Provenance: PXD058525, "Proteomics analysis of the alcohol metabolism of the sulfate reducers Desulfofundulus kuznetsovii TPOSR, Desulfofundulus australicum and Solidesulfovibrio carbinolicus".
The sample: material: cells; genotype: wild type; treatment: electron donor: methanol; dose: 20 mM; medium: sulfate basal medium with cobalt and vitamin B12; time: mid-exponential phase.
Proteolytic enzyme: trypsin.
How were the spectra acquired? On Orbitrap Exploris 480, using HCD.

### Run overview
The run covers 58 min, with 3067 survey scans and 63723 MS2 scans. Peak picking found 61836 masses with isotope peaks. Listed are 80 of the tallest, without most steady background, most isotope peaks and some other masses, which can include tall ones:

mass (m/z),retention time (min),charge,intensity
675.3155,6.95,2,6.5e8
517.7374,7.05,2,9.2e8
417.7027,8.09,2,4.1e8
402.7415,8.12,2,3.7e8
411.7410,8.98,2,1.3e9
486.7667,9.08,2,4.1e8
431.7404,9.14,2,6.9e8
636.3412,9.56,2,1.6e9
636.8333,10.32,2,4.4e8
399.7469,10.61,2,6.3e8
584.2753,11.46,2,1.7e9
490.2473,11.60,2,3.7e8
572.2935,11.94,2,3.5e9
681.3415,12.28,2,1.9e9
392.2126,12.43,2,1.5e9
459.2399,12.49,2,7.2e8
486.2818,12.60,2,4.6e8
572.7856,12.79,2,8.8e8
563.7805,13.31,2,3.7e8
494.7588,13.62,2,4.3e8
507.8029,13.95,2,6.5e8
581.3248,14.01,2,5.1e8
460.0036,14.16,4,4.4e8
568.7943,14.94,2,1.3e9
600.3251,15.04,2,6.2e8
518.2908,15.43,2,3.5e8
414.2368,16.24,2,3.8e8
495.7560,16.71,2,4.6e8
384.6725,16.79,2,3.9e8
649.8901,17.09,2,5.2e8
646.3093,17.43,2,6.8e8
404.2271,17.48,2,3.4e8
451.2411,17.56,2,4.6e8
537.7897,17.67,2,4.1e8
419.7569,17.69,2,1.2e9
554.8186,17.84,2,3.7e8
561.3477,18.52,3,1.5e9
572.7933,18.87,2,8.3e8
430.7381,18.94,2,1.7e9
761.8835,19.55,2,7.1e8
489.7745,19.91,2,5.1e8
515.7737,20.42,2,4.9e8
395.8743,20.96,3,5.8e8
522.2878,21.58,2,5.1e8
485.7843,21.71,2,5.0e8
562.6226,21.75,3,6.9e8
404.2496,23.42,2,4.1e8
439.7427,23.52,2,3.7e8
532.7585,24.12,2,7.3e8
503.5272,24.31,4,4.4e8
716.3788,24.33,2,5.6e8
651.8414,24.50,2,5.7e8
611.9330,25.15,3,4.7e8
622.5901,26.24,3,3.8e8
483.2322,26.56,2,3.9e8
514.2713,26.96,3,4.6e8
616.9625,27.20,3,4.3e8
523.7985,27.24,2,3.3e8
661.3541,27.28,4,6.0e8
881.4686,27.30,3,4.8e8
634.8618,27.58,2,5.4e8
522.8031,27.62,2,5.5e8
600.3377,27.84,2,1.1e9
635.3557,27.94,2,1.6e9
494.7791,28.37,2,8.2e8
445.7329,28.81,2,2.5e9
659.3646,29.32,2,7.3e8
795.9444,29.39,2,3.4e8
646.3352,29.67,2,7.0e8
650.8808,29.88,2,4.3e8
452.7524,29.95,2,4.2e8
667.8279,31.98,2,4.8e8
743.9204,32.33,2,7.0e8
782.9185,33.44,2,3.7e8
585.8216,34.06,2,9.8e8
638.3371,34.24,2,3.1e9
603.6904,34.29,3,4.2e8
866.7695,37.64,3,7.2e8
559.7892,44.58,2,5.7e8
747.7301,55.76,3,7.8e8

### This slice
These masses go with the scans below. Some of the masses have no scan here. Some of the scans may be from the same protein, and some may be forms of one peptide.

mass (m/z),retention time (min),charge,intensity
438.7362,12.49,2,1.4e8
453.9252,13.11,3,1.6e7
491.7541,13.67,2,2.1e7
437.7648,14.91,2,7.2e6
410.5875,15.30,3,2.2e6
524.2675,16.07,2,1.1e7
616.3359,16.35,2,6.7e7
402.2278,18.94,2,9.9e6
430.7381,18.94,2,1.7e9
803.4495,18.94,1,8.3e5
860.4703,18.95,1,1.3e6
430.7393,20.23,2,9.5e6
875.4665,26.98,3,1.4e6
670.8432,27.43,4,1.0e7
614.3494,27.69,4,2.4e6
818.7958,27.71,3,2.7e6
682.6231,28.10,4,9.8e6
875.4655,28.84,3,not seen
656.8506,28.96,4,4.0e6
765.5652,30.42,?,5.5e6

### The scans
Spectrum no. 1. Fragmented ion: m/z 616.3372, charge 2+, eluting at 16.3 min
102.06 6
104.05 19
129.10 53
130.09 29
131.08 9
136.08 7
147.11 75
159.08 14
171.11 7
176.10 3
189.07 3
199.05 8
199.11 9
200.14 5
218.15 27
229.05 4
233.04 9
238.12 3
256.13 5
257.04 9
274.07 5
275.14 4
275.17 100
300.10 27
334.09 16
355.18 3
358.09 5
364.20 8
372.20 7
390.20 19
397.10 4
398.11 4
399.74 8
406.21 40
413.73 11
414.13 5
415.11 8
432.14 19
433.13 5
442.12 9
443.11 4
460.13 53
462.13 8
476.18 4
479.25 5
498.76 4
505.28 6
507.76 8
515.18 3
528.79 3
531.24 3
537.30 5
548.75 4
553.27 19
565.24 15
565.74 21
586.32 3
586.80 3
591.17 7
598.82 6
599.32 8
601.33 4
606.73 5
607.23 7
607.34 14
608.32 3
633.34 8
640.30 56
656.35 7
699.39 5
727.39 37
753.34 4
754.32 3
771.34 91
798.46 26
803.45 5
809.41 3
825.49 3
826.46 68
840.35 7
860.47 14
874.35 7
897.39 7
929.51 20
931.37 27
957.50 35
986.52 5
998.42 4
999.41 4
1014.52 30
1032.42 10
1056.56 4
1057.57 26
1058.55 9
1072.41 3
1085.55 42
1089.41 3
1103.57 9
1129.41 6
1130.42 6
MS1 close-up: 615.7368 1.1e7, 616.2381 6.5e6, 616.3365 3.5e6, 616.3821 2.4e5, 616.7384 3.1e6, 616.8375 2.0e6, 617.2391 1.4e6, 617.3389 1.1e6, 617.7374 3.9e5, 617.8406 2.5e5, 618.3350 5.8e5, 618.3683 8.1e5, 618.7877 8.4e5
Call: SAGRGGLGAVMGAK (near certain, 99%)
Protein: Aldehyde ferredoxin oxidoreductase (C3Y92_00790, A0A4V0YQC8, Solidesulfovibrio carbinolicus)
Annotation:
immonium M	104.05
y_1-H2O	129.10
y_1-NH3	130.09
a_2	131.08
y_1	147.11
b_2	159.08
int(GL)	171.11
int(MG)	189.07
y_2-H2O	200.14
y_2	218.15
y_3	275.17
b_9 2+	364.20
b_4	372.20
y_4	406.21
b_10 2+	413.73
b_11 2+	479.25
b_12-H2O 2+	498.76
y_5	505.28
b_12 2+	507.76
y_12-NH3 2+	528.79
y_12 2+	537.30
b_7	599.32
precursor-H2O 2+	607.34
y_7	633.34
b_8	656.35
a_9	699.39
b_9	727.39
a_10	798.46
y_9	803.45
b_10	826.46
y_10	860.47
b_11	957.50
a_12	986.52
b_12	1014.52
y_12-NH3	1056.56
a_13	1057.57
b_13	1085.55

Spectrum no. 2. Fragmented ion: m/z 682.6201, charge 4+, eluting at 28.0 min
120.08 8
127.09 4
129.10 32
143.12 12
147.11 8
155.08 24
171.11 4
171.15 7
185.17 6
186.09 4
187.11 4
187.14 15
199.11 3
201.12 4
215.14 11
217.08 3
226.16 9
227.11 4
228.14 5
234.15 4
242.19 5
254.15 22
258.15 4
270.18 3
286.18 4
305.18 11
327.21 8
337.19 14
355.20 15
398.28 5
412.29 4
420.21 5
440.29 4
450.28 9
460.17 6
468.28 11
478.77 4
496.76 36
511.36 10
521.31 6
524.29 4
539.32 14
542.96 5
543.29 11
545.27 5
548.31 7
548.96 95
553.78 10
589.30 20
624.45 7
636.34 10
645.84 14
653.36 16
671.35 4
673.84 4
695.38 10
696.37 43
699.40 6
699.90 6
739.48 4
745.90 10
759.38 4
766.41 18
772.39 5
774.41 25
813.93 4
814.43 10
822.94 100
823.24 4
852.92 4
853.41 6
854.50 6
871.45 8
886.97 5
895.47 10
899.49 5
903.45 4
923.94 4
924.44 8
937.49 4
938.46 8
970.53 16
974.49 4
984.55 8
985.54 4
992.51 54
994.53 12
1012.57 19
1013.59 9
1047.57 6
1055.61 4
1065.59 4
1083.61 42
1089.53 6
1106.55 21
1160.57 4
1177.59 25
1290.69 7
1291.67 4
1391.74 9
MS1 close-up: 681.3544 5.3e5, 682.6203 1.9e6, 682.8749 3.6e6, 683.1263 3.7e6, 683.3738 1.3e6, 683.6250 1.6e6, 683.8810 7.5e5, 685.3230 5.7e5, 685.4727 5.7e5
Call: IKAVVIDDTGAPGVTIANPEAFKDASK (near certain, 99%)
Protein: Aldehyde ferredoxin oxidoreductase (C3Y92_00790, A0A4V0YQC8, Solidesulfovibrio carbinolicus)
Annotation:
immonium F	120.08
int(PG-CO)	127.09
y_1-H2O	129.10
int(AV-CO)	143.12
y_1	147.11
int(PG)	155.08
int(AV)	171.11
int(AN)	186.09
int(TI-CO)	187.14
int(PE-CO)	199.11
int(VT)	201.12
int(TI)	215.14
int(DT)	217.08
int(PE)	227.11
y_2	234.15
b_2	242.19
int(PGV)	254.15
int(GVT)	258.15
int(AVV)	270.18
int(TIA)	286.18
y_3	305.18
int(PGVT)	355.20
int(KAVV)	398.28
b_4	412.29
y_4	420.21
int(PGVTI)	468.28
y_9 2+	496.76
b_5	511.36
int(PGVTIA)	539.32
y_10-NH3 2+	545.27
y_5	548.31
y_16 3+	548.96
y_10 2+	553.78
y_11 2+	589.30
b_6	624.45
y_12 2+	645.84
y_6	695.38
y_13 2+	696.37
b_7	739.48
y_14 2+	745.90
y_7	766.41
y_15 2+	774.41
y_16-H2O 2+	813.93
y_16-NH3 2+	814.43
y_16 2+	822.94
b_8	854.50
y_18 2+	886.97
y_8	895.47
y_19 2+	937.49
y_9-H2O	974.49
y_9	992.51
b_10	1012.57
a_11	1055.61
b_11-H2O	1065.59
b_11	1083.61
y_10-NH3	1089.53
y_10	1106.55
y_11-NH3	1160.57
y_11	1177.59
y_12	1290.69
y_13	1391.74

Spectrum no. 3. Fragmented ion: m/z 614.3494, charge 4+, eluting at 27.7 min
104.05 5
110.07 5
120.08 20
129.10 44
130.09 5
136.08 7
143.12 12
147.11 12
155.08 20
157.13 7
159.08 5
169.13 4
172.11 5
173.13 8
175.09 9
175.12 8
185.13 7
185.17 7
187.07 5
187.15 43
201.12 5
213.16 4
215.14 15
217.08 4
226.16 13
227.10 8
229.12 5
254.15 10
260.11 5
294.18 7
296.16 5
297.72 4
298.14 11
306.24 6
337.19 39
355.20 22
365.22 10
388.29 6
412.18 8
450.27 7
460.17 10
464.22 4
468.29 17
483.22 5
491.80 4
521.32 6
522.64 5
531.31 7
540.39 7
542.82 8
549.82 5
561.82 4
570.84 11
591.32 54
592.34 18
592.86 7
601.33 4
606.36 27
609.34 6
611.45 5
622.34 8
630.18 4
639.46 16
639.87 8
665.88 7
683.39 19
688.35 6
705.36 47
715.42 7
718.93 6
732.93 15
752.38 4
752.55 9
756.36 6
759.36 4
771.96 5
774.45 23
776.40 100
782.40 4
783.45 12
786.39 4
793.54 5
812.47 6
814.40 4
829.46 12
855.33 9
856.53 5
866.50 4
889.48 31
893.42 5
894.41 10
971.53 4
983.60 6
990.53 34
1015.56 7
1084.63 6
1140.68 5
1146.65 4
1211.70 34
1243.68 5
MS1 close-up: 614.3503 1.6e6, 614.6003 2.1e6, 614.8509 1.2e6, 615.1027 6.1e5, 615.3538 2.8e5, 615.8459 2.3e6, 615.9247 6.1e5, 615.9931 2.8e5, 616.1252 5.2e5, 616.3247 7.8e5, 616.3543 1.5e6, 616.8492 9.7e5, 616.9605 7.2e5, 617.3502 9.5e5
Call: KIKAVVIDDTGAPGVTIANPEAFK (near certain, 99%)
Protein: Aldehyde ferredoxin oxidoreductase (C3Y92_00790, A0A4V0YQC8, Solidesulfovibrio carbinolicus)
Annotation:
immonium F	120.08
y_1-H2O	129.10
y_1-NH3	130.09
y_1	147.11
int(PG)	155.08
int(IA-CO)	157.13
int(TG)	159.08
int(VT-CO)	173.13
int(IA)	185.13
int(VI-CO)	185.17
int(TI-CO)	187.15
int(VT)	201.12
int(VI)	213.16
int(TI)	215.14
int(DT)	217.08
int(PE)	227.10
int(ID)	229.12
int(PGV)	254.15
y_2	294.18
y_5 2+	296.16
int(PEA)	298.14
int(PGVT)	355.20
y_3	365.22
int(ANPE)	412.18
int(PGVTI)	468.29
b_9 2+	491.80
b_16 3+	522.64
b_5	540.39
b_11-H2O 2+	561.82
b_11 2+	570.84
y_5	591.32
b_12 2+	606.36
y_12 2+	622.34
b_6	639.46
b_14 2+	683.39
y_6	705.36
b_15 2+	732.93
b_7	752.55
b_16-H2O 2+	774.45
y_7	776.40
b_16 2+	783.45
y_8	889.48
y_9	990.53
b_11	1140.68
b_12	1211.70
y_12	1243.68

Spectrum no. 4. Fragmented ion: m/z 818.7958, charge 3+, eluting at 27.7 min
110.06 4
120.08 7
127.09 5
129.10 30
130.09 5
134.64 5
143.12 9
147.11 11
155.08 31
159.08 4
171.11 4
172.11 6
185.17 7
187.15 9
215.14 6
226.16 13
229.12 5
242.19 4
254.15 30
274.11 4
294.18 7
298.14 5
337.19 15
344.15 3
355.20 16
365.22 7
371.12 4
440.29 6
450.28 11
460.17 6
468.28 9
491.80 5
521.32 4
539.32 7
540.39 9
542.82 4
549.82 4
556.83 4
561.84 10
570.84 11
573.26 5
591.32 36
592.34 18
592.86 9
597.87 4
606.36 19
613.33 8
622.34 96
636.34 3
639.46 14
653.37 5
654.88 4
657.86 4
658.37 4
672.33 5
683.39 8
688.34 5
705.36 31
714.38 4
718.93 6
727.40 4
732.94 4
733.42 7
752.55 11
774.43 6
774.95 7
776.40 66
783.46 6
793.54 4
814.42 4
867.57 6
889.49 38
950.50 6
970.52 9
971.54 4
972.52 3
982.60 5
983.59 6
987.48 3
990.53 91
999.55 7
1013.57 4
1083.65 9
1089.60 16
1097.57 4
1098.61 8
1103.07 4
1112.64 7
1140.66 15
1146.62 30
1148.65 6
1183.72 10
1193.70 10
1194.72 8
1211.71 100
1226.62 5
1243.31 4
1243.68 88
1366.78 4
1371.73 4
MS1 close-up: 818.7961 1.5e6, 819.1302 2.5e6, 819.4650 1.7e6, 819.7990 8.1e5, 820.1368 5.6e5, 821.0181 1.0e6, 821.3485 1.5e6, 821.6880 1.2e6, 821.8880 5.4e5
The same neutral mass as scan 3, in a different charge state and at about the same time. Shared peaks include scan 3's y_3, y_5, y_6, y_7, y_8, y_9, y_12 and y_12 2+.
Call: KIKAVVIDDTGAPGVTIANPEAFK (near certain, 99%)
Protein: Aldehyde ferredoxin oxidoreductase (C3Y92_00790, A0A4V0YQC8, Solidesulfovibrio carbinolicus)
Annotation:
immonium F	120.08
int(PG-CO)	127.09
y_1-H2O	129.10
y_1-NH3	130.09
int(AV-CO)	143.12
y_1	147.11
int(PG)	155.08
int(TG)	159.08
int(AV)	171.11
int(TI-CO)	187.15
int(TI)	215.14
int(ID)	229.12
b_2	242.19
int(PGV)	254.15
int(DTG)	274.11
y_2	294.18
int(PEA)	298.14
int(IDD)	344.15
int(PGVT)	355.20
y_3	365.22
int(PGVTI)	468.28
b_9 2+	491.80
int(PGVTIA)	539.32
b_5	540.39
b_11-H2O 2+	561.84
b_11 2+	570.84
y_5	591.32
b_12 2+	606.36
y_12-H2O 2+	613.33
y_12 2+	622.34
b_6	639.46
b_13 2+	654.88
y_13 2+	657.86
b_14 2+	683.39
y_6-NH3	688.34
y_6	705.36
b_15 2+	732.94
b_7	752.55
b_16-NH3 2+	774.95
y_7	776.40
b_16 2+	783.46
b_8	867.57
y_8	889.49
y_9-H2O	972.52
b_9	982.60
y_9	990.53
b_10	1083.65
y_10	1089.60
b_11	1140.66
y_11	1146.62
a_12	1183.72
b_12-H2O	1193.70
b_12	1211.71
y_12	1243.68
y_14	1371.73

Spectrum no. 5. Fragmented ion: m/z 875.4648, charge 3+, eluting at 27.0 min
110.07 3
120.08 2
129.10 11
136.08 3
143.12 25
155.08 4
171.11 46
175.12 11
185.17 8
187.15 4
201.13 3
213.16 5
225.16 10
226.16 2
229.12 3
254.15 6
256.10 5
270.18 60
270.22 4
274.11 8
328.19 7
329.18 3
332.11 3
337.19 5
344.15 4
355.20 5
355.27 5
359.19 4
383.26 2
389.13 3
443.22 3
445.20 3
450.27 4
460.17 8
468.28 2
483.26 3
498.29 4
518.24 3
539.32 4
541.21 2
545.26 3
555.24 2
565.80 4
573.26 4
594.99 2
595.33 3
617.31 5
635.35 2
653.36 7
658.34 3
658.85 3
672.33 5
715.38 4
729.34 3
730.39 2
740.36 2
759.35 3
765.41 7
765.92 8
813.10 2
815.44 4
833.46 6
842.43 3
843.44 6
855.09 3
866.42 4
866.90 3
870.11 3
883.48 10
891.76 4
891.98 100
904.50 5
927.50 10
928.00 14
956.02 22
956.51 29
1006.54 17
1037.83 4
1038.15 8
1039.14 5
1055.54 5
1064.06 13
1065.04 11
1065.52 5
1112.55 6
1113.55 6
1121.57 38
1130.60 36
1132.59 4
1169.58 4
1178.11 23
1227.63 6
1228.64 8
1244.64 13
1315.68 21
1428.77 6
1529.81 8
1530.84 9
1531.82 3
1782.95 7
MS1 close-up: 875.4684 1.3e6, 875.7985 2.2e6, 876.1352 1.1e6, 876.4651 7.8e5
Call: AVVIDDTGAPGVTIANPEAFKD(-h2o)ASKR (toss-up, 50%); AVVIDDTGAPGVTIANPEAFKDAS(-h2o)KR (toss-up, 40%)
The site of the modification is ambiguous.
Protein: Aldehyde ferredoxin oxidoreductase (C3Y92_00790, A0A4V0YQC8, Solidesulfovibrio carbinolicus)
Annotation, taking the likeliest candidate:
immonium F	120.08
a_2	143.12
int(PG)	155.08
b_2	171.11
y_1	175.12
int(VI-CO)	185.17
int(VT)	201.13
int(VI)	213.16
int(ID)	229.12
int(PGV)	254.15
int(D(-h2o)AS)	256.10
b_3	270.18
int(DTG)	274.11
int(VID)	328.19
int(DDT)	332.11
int(IDD)	344.15
int(PGVT)	355.20
a_4	355.27
b_4	383.26
int(DDTG)	389.13
int(VIDD)	443.22
int(IDDT)	445.20
int(PGVTI)	468.28
b_5	498.29
int(PGVTIA)	539.32
y_10 2+	565.80
y_12 2+	658.34
y_12 2+ 13C	658.85
y_14 2+	765.41
y_14 2+ 13C	765.92
y_7	833.46
b_9	842.43
y_16 2+	843.44
y_17-NH3 2+	883.48
y_17 2+	891.98
y_8	904.50
y_18 2+	927.50
y_18 2+ 13C	928.00
y_19 2+	956.02
y_19 2+ 13C	956.51
y_20 2+	1006.54
y_21-NH3 2+	1055.54
y_21 2+	1064.06
y_22-H2O 2+	1112.55
y_22 2+	1121.57
y_10	1130.60
y_23-NH3 2+	1169.58
y_23 2+	1178.11
y_24 2+	1227.63
y_11	1244.64
y_12	1315.68
y_13	1428.77
y_14	1529.81
y_17	1782.95

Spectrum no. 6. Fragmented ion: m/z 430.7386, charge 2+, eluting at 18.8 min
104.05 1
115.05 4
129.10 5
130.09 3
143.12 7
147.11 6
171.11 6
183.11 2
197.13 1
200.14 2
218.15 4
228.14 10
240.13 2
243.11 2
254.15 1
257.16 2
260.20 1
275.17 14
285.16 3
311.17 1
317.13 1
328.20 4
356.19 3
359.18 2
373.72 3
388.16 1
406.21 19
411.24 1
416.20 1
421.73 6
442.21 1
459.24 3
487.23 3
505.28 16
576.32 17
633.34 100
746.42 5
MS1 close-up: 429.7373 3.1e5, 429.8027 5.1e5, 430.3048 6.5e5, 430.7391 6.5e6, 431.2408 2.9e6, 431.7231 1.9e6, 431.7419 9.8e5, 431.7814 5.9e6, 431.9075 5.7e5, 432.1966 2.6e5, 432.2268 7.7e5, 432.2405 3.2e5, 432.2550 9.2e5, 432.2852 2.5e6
Relative to scan 1, this peptide measures about 371.20 Da lighter. Shared peaks include that scan's y_1, y_2, y_3, y_4, y_5 and y_7. Moved by the same mass: that scan's b_8 to 285.16 (b_4 here), b_9 to 356.19 (b_5 here).
Call: GGLGAVMGAK (near certain, 99%)
Protein: Aldehyde ferredoxin oxidoreductase (C3Y92_00790, A0A4V0YQC8, Solidesulfovibrio carbinolicus)
Annotation:
immonium M	104.05
b_2	115.05
y_1-H2O	129.10
y_1-NH3	130.09
int(GL-CO)	143.12
y_1	147.11
int(GL)	171.11
a_3	200.14
y_2	218.15
b_3	228.14
y_3-H2O	257.16
y_3	275.17
b_4	285.16
a_5	328.20
b_5	356.19
int(GAVM)	359.18
y_8 2+	373.72
y_4	406.21
precursor-H2O 2+	421.73
y_5	505.28
y_6	576.32
y_7	633.34
y_8	746.42

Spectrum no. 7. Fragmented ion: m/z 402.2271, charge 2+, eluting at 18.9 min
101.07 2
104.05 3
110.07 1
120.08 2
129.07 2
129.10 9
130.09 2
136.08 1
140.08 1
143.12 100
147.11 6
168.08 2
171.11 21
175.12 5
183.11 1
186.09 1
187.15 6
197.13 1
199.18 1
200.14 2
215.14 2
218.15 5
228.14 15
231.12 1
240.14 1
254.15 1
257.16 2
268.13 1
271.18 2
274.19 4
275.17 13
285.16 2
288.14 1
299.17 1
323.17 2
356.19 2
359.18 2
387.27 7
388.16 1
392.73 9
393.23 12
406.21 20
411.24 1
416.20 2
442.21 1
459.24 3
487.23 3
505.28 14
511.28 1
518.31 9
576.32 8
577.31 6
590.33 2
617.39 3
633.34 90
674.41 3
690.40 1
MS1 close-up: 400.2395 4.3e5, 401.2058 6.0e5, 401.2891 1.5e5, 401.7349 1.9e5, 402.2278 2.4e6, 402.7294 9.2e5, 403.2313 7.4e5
Against scan 6, this peptide measures about 57.02 Da lighter. The two peak together, so the shorter may have broken off the longer in the ion source. Shared peaks include that scan's y_1, y_2, y_3, y_4, y_5, y_6 and y_7. Moved by the same mass: that scan's b_3 to 171.11 (b_2 here), b_4 to 228.14 (b_3 here), b_5 to 299.17 (b_4 here).
Call: GLGAVMGAK (near certain, 99%)
Protein: Aldehyde ferredoxin oxidoreductase (C3Y92_00790, A0A4V0YQC8, Solidesulfovibrio carbinolicus)
Annotation:
int(GA-CO)	101.07
immonium M	104.05
int(GA)	129.07
y_1-H2O	129.10
y_1-NH3	130.09
a_2	143.12
y_1	147.11
b_2	171.11
a_3	200.14
y_2	218.15
b_3	228.14
int(VM)	231.12
y_3-H2O	257.16
a_4	271.18
y_3	275.17
int(VMG)	288.14
b_4	299.17
int(GAVM)	359.18
y_4	406.21
y_5	505.28
b_6-H2O	511.28
y_6	576.32
y_7	633.34

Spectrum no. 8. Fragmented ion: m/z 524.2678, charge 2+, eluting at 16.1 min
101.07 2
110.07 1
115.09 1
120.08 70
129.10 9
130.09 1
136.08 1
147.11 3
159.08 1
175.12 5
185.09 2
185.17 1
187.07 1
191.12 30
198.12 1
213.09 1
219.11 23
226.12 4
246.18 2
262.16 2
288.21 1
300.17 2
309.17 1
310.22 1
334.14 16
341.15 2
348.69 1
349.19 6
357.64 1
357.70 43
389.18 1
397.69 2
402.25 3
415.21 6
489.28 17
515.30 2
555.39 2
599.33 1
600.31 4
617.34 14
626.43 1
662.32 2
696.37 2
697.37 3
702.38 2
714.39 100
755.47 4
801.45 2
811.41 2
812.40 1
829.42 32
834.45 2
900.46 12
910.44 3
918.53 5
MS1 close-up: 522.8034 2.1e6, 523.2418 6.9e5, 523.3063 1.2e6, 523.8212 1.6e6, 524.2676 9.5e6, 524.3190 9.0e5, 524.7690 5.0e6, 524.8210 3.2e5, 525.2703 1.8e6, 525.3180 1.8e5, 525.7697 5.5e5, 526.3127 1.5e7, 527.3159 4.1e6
Call: FADPQSNIR (near certain, 99%)
Protein: Aldehyde ferredoxin oxidoreductase (C3Y92_00790, A0A4V0YQC8, Solidesulfovibrio carbinolicus)
Annotation:
immonium Q	101.07
immonium F	120.08
int(AD-CO)	159.08
y_1	175.12
int(DP-CO)	185.09
int(AD)	187.07
a_2	191.12
int(PQ-CO)	198.12
int(DP)	213.09
b_2	219.11
int(PQ)	226.12
y_2	288.21
y_5-H2O 2+	300.17
y_5 2+	309.17
b_3	334.14
int(DPQ)	341.15
y_6-H2O 2+	348.69
y_6-NH3 2+	349.19
y_6 2+	357.70
y_3	402.25
y_7 2+	415.21
y_4	489.28
y_5-H2O	599.33
y_5-NH3	600.31
y_5	617.34
y_6-NH3	697.37
y_6	714.39
y_7-H2O	811.41
y_7-NH3	812.40
y_7	829.42
y_8	900.46

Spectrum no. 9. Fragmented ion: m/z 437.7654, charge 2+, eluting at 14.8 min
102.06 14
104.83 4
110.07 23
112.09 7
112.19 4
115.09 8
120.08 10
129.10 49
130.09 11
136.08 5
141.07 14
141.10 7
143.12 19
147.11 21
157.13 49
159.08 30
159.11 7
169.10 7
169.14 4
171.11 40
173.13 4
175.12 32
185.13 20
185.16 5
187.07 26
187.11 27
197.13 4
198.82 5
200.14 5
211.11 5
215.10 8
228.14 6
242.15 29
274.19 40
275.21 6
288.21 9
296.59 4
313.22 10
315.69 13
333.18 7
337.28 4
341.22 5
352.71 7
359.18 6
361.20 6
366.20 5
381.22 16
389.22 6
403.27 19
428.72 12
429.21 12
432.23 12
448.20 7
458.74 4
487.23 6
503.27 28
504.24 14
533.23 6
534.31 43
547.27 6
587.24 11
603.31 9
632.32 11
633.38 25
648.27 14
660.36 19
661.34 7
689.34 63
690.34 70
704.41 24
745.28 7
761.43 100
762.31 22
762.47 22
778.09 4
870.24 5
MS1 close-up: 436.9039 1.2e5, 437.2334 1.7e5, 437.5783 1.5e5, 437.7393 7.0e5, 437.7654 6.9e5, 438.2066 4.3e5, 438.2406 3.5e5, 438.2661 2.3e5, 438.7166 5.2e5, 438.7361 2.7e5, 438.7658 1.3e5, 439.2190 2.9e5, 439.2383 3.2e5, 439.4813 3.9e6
Call: LGAVMGAKK (near certain, 99%)
Protein: Aldehyde ferredoxin oxidoreductase (C3Y92_00790, A0A4V0YQC8, Solidesulfovibrio carbinolicus)
Annotation:
y_1-H2O	129.10
y_1-NH3	130.09
a_2	143.12
y_1	147.11
b_2	171.11
int(GAV)	228.14
b_3	242.15
y_2	275.21
a_4	313.22
b_4	341.22
y_7 2+	352.71
int(GAVM)	359.18
y_8 2+	381.22
y_4	403.27
y_5	534.31
y_6	633.38
y_7	704.41
y_8	761.43

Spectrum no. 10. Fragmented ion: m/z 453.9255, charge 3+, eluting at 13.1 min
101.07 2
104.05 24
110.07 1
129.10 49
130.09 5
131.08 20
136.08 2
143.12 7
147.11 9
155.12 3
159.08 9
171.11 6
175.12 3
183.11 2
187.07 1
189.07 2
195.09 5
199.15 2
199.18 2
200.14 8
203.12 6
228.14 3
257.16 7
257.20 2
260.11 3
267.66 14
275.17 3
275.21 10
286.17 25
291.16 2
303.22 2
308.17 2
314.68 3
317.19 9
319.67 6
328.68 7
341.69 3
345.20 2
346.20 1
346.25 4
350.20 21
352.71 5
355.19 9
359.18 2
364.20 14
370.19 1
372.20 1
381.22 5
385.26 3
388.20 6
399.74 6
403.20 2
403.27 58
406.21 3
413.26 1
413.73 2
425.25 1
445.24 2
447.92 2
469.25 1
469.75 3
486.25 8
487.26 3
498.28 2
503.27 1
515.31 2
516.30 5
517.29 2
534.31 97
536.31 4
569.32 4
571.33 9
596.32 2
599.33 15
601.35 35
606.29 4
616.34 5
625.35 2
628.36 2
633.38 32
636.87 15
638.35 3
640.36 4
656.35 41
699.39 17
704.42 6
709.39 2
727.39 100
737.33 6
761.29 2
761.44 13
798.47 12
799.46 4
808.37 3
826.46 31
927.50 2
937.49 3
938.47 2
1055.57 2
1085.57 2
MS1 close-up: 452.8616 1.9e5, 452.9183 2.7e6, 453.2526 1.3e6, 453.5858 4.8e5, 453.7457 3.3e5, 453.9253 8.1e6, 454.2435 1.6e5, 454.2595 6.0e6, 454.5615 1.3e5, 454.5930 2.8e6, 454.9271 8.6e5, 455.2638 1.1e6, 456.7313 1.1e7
Relative to scan 1, this peptide measures about 128.09 Da heavier. The peaks in common include scan 1's b_4, b_7, b_8, b_9, b_9 2+, b_10, b_10 2+ and y_1. Moved by the same mass: scan 1's y_2 to 346.25 (y_3 here), y_3 to 403.27 (y_4 here), y_4 to 534.31 (y_5 here), y_5 to 633.38 (y_6 here), y_7 to 761.44 (y_8 here).
Call: SAGRGGLGAVMGAKK (near certain, 99%)
Protein: Aldehyde ferredoxin oxidoreductase (C3Y92_00790, A0A4V0YQC8, Solidesulfovibrio carbinolicus)
Annotation:
immonium M	104.05
y_1-H2O	129.10
y_1-NH3	130.09
a_2	131.08
int(GL-CO)	143.12
y_1	147.11
b_2	159.08
int(GL)	171.11
int(MG)	189.07
int(AK)	200.14
int(GGL)	228.14
int(GAK)	257.16
y_2-H2O	257.20
int(MGA)	260.11
y_5 2+	267.66
y_2	275.21
b_7-H2O 2+	291.16
y_6 2+	317.19
b_8-H2O 2+	319.67
b_8 2+	328.68
y_3	346.25
y_7 2+	352.71
b_9-H2O 2+	355.19
int(GAVM)	359.18
b_9 2+	364.20
b_4	372.20
y_8 2+	381.22
y_4-H2O	385.26
int(MGAK)	388.20
y_4	403.27
b_10 2+	413.73
precursor-H2O 3+	447.92
b_6	486.25
y_5	534.31
a_7	571.33
b_7	599.33
y_13 2+	601.35
y_14-NH3 2+	628.36
y_6	633.38
y_14 2+	636.87
b_8-H2O	638.35
b_8	656.35
a_9	699.39
y_7	704.42
b_9-H2O	709.39
b_9	727.39
y_8	761.44
a_10	798.47
b_10	826.46

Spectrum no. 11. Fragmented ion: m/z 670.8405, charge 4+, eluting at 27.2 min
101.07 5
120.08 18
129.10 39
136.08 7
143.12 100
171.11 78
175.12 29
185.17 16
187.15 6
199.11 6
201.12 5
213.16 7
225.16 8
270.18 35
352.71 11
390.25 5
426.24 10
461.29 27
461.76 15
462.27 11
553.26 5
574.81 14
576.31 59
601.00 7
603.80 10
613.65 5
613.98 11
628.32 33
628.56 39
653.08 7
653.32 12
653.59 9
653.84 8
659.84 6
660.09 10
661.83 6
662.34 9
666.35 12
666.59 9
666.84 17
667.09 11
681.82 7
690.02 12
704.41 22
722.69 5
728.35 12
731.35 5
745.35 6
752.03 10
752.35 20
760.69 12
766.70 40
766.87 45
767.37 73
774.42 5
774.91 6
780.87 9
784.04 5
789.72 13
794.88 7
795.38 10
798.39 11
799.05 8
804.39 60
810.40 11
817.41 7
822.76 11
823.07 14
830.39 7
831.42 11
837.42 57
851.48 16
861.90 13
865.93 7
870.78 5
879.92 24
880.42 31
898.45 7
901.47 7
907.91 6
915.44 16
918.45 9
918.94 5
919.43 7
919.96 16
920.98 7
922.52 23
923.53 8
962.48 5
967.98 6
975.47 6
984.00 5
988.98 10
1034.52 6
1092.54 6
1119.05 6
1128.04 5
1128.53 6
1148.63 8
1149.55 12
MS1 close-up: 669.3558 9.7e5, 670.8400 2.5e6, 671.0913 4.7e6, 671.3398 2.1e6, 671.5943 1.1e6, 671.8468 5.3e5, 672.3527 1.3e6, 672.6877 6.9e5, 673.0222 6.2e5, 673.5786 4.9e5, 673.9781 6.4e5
Call: unidentified

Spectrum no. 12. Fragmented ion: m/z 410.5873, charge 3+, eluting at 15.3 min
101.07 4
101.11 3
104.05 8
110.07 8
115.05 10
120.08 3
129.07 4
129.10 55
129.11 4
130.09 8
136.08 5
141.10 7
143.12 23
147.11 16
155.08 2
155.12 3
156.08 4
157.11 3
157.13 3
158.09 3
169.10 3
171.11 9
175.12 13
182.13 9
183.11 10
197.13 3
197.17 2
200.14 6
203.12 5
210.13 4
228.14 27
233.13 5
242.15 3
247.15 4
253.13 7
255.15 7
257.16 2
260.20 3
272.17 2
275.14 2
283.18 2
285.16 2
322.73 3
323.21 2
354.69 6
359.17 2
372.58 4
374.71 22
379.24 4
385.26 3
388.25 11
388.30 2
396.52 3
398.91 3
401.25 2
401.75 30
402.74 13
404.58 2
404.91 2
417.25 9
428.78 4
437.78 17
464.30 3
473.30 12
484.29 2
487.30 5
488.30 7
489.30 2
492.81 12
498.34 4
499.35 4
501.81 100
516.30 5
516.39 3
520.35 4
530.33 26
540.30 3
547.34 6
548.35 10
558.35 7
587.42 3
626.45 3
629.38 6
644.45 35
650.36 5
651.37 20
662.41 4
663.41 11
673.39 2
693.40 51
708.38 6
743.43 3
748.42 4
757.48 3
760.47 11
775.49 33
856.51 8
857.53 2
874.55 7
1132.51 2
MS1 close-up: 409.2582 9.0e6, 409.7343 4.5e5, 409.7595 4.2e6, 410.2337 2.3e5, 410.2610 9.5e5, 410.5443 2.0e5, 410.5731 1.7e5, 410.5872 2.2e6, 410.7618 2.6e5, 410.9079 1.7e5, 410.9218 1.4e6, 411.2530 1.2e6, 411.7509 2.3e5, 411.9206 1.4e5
Against scan 6, this peptide measures about 369.28 Da heavier. Recurring here: that scan's b_2, b_3, b_4 and y_1. Shifted by that mass, divided by the ion's charge: scan 6's y_2 to 587.42 (y_5 here), y_3 to 644.45 (y_6 here), y_4 to 775.49 (y_7 here), y_5 to 874.55 (y_8 here), y_8 2+ to 558.35 (y_11 2+ here).
Call: GGLGAVMGAKKIK (near certain, 99%)
Protein: Aldehyde ferredoxin oxidoreductase (C3Y92_00790, A0A4V0YQC8, Solidesulfovibrio carbinolicus)
Annotation:
immonium K	101.11
immonium M	104.05
b_2	115.05
y_1-H2O	129.10
y_1-NH3	130.09
y_1	147.11
a_3	200.14
b_3-H2O	210.13
b_3	228.14
int(LGA)	242.15
a_4	257.16
y_2	260.20
b_4	285.16
y_6 2+	322.73
int(GAVM)	359.17
y_11 3+	372.58
int(GAKK)	385.26
y_7 2+	388.25
precursor-H2O 3+	404.58
precursor-NH3 3+	404.91
y_8 2+	437.78
y_9 2+	473.30
y_10 2+	501.81
y_4	516.39
y_11 2+	558.35
y_5	587.42
y_6	644.45
y_7	775.49
y_8-NH3	857.53
y_8	874.55

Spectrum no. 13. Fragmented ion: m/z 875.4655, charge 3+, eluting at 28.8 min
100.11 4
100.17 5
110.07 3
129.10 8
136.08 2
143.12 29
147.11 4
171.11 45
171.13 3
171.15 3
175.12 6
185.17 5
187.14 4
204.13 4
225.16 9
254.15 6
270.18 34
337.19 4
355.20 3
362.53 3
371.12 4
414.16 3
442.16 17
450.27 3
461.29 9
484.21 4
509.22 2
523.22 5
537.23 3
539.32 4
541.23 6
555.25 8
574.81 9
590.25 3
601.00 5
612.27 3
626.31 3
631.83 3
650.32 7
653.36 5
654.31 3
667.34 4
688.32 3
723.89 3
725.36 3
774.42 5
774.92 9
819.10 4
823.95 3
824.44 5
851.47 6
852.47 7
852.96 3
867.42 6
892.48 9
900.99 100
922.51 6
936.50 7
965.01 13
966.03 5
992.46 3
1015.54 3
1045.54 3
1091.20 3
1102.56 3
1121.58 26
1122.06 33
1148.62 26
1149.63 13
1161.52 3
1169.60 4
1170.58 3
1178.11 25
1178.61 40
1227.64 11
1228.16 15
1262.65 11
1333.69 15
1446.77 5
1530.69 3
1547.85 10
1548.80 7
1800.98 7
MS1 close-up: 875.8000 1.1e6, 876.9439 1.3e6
Call: AVVID(-h2o)DTGAPGVTIANPEAFKDASKR (toss-up, 45%); AVVIDD(-h2o)TGAPGVTIANPEAFKDASKR (toss-up, 40%)
The site of the modification is ambiguous.
Protein: Aldehyde ferredoxin oxidoreductase (C3Y92_00790, A0A4V0YQC8, Solidesulfovibrio carbinolicus)
Annotation, taking the likeliest candidate:
a_2	143.12
b_2	171.11
y_1	175.12
int(PGV)	254.15
b_3	270.18
int(PGVT)	355.20
int(D(-h2o)DTG)	371.12
y_4	461.29
int(PGVTIA)	539.32
y_10 2+	574.81
y_11 2+	631.83
y_12 2+	667.34
y_13 2+	723.89
y_14 2+	774.42
y_14 2+ 13C	774.92
y_15 2+	823.95
y_7	851.47
y_16 2+	852.47
y_17-NH3 2+	892.48
y_17 2+	900.99
y_8	922.51
y_18 2+	936.50
y_19 2+	965.01
y_20 2+	1015.54
y_22 2+	1121.58
y_10	1148.62
y_23-NH3 2+	1169.60
y_23 2+	1178.11
b_13	1178.61
y_24 2+	1227.64
y_11	1262.65
y_12	1333.69
y_13	1446.77
y_17	1800.98

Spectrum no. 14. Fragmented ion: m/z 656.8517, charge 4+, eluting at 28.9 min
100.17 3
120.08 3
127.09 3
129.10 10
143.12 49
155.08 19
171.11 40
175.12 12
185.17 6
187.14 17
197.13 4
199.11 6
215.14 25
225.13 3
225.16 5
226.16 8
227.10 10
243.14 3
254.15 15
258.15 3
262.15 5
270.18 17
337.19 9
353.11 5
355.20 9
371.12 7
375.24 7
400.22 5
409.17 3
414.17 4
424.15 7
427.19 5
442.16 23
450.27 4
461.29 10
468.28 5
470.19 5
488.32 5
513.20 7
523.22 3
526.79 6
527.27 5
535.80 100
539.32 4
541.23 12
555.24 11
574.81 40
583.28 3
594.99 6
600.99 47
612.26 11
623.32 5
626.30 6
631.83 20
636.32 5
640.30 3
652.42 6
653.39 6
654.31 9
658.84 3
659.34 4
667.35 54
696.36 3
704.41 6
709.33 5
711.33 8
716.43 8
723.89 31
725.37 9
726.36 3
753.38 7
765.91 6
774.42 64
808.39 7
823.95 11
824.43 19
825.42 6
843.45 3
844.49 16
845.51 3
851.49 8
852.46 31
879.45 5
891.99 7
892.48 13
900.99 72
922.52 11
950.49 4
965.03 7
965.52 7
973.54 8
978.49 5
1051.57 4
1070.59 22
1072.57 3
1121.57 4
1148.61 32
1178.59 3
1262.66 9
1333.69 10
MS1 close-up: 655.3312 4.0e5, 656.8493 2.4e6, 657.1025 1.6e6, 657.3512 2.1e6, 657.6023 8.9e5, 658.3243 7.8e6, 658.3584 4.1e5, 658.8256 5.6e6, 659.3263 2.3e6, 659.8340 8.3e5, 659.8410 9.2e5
Call: AVVIDDT(-h2o)GAPGVTIANPEAFKDASKR (long shot, 35%); AVVID(-h2o)DTGAPGVTIANPEAFKDASKR (long shot, 25%); AVVIDD(-h2o)TGAPGVTIANPEAFKDASKR (long shot, 25%)
The site of the modification is ambiguous.
Protein: Aldehyde ferredoxin oxidoreductase (C3Y92_00790, A0A4V0YQC8, Solidesulfovibrio carbinolicus)
Annotation, taking the likeliest candidate:
immonium F	120.08
int(PG-CO)	127.09
a_2	143.12
int(PG)	155.08
b_2	171.11
y_1	175.12
int(TI-CO)	187.14
int(TI-H2O)	197.13
int(PE-CO)	199.11
int(TI)	215.14
int(PE)	227.10
int(PGV)	254.15
int(GVT)	258.15
b_3	270.18
int(DDT(-h2o)G)	371.12
int(TIAN)	400.22
int(IDDT(-h2o))	427.19
y_4	461.29
int(PGVTI)	468.28
int(PGVTIA)	539.32
y_10 2+	574.81
y_17 3+	600.99
y_11-NH3 2+	623.32
y_11 2+	631.83
y_12-NH3 2+	658.84
y_12-NH3 2+ 13C	659.34
y_12 2+	667.35
b_7	696.36
y_6	704.41
y_13 2+	723.89
b_8	753.38
y_14-NH3 2+	765.91
y_14 2+	774.42
y_15 2+	823.95
y_16-H2O 2+	843.45
y_7	851.49
y_16 2+	852.46
y_17-H2O 2+	891.99
y_17-NH3 2+	892.48
y_17 2+	900.99
y_8	922.52
a_11	950.49
y_19 2+	965.03
b_11	978.49
y_9	1051.57
y_22 2+	1121.57
y_10	1148.61
y_11	1262.66
y_12	1333.69

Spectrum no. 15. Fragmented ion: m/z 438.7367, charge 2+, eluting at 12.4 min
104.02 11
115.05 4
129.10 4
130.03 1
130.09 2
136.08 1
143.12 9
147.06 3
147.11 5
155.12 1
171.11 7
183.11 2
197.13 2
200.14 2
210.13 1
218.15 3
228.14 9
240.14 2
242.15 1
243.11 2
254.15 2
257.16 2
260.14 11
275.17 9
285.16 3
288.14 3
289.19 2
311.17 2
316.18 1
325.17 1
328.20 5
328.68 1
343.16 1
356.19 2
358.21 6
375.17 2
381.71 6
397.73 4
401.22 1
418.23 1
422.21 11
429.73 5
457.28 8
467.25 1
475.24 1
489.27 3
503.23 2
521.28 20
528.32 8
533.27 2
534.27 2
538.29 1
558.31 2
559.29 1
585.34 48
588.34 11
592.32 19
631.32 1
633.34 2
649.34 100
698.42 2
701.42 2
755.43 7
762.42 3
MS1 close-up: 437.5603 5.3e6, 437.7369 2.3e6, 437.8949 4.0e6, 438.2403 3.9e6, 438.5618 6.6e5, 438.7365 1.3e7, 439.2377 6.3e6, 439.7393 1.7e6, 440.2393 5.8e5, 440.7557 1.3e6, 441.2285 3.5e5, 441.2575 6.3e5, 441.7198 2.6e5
Compared with scan 6, the neutral mass is about 16.00 Da heavier. Recurring here: that scan's b_2, b_3, b_4, b_5, y_1, y_2 and y_3. Moved by the same mass: that scan's y_4 to 422.21, y_5 to 521.28, y_6 to 592.32, y_7 to 649.34, y_8 to 762.42.
Call: GGLGAVM(ox)GAK (near certain, 99%)
Protein: Aldehyde ferredoxin oxidoreductase (C3Y92_00790, A0A4V0YQC8, Solidesulfovibrio carbinolicus)
Annotation:
b_2	115.05
y_1-H2O	129.10
y_1-NH3	130.09
int(GL-CO)	143.12
y_1	147.11
int(GL)	171.11
a_3	200.14
b_3-H2O	210.13
y_2	218.15
b_3	228.14
int(LGA)	242.15
y_3-H2O	257.16
y_3	275.17
b_4	285.16
y_7 2+	325.17
a_5	328.20
b_5	356.19
y_4-CH4SO	358.21
int(GAVM(ox))	375.17
y_8 2+	381.71
y_4	422.21
precursor-H2O 2+	429.73
y_5-CH4SO	457.28
y_5	521.28
y_6-CH4SO	528.32
y_7-CH4SO	585.34
y_6	592.32
y_7	649.34
y_8-CH4SO	698.42
y_8	762.42

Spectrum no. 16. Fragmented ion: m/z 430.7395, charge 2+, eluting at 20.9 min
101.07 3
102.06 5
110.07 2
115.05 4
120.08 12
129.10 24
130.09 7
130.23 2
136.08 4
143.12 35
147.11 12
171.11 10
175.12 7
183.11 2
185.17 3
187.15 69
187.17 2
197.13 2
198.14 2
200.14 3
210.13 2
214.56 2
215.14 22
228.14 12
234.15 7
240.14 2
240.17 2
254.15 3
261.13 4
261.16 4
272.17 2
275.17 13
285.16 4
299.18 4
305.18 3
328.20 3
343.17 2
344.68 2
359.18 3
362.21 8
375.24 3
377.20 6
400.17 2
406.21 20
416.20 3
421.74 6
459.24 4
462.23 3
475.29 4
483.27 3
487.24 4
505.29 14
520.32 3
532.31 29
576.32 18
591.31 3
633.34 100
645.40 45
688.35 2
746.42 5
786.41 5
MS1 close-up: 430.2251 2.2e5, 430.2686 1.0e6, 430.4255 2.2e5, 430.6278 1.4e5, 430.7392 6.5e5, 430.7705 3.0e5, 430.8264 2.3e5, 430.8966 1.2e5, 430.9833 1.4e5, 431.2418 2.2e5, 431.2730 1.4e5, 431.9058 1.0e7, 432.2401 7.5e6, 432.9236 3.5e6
The same precursor as scan 6, but 2 min later. The peaks in common include scan 6's b_4, y_1, y_3, y_4, y_5, y_6, y_7 and y_8.
Call: GGLGAVMGAK (near certain, 99%)
Protein: Aldehyde ferredoxin oxidoreductase (C3Y92_00790, A0A4V0YQC8, Solidesulfovibrio carbinolicus)
Annotation:
b_2	115.05
y_1-H2O	129.10
y_1-NH3	130.09
y_1	147.11
a_3	200.14
b_3-H2O	210.13
b_3	228.14
y_3	275.17
b_4	285.16
int(GLGA)	299.18
y_4	406.21
precursor-H2O 2+	421.74
y_5	505.29
y_6	576.32
y_7	633.34
y_8	746.42

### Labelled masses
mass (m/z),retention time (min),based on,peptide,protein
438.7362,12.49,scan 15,GGLGAVM(ox)GAK,Aldehyde ferredoxin oxidoreductase (A0A4V0YQC8)
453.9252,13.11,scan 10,SAGRGGLGAVMGAKK,Aldehyde ferredoxin oxidoreductase (A0A4V0YQC8)
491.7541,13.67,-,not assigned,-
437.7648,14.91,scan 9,LGAVMGAKK,Aldehyde ferredoxin oxidoreductase (A0A4V0YQC8)
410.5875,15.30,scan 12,GGLGAVMGAKKIK,Aldehyde ferredoxin oxidoreductase (A0A4V0YQC8)
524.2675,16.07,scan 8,FADPQSNIR,Aldehyde ferredoxin oxidoreductase (A0A4V0YQC8)
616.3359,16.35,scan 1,SAGRGGLGAVMGAK,Aldehyde ferredoxin oxidoreductase (A0A4V0YQC8)
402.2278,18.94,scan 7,GLGAVMGAK,Aldehyde ferredoxin oxidoreductase (A0A4V0YQC8)
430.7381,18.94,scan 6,GGLGAVMGAK,Aldehyde ferredoxin oxidoreductase (A0A4V0YQC8)
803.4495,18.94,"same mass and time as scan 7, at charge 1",GLGAVMGAK,Aldehyde ferredoxin oxidoreductase (A0A4V0YQC8)
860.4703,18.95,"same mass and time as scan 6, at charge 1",GGLGAVMGAK,Aldehyde ferredoxin oxidoreductase (A0A4V0YQC8)
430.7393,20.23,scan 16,GGLGAVMGAK,Aldehyde ferredoxin oxidoreductase (A0A4V0YQC8)
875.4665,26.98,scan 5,AVVIDDTGAPGVTIANPEAFKD(-h2o)ASKR (site uncertain),Aldehyde ferredoxin oxidoreductase (A0A4V0YQC8)
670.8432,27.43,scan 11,not assigned,-
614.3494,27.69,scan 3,KIKAVVIDDTGAPGVTIANPEAFK,Aldehyde ferredoxin oxidoreductase (A0A4V0YQC8)
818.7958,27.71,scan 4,KIKAVVIDDTGAPGVTIANPEAFK,Aldehyde ferredoxin oxidoreductase (A0A4V0YQC8)
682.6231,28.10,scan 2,IKAVVIDDTGAPGVTIANPEAFKDASK,Aldehyde ferredoxin oxidoreductase (A0A4V0YQC8)
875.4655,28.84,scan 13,AVVID(-h2o)DTGAPGVTIANPEAFKDASKR (site uncertain),Aldehyde ferredoxin oxidoreductase (A0A4V0YQC8)
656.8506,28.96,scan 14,AVVIDDT(-h2o)GAPGVTIANPEAFKDASKR (site uncertain),Aldehyde ferredoxin oxidoreductase (A0A4V0YQC8)
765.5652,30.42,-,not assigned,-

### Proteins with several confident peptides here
- Scans 1, 2, 3, 4, 5, 6, 7, 8, 9, 10, 12, 13, 14, 15 and 16: 10 peptides of Aldehyde ferredoxin oxidoreductase (C3Y92_00790, A0A4V0YQC8, Solidesulfovibrio carbinolicus). These scans cover residues 174-225 of its 575 residues.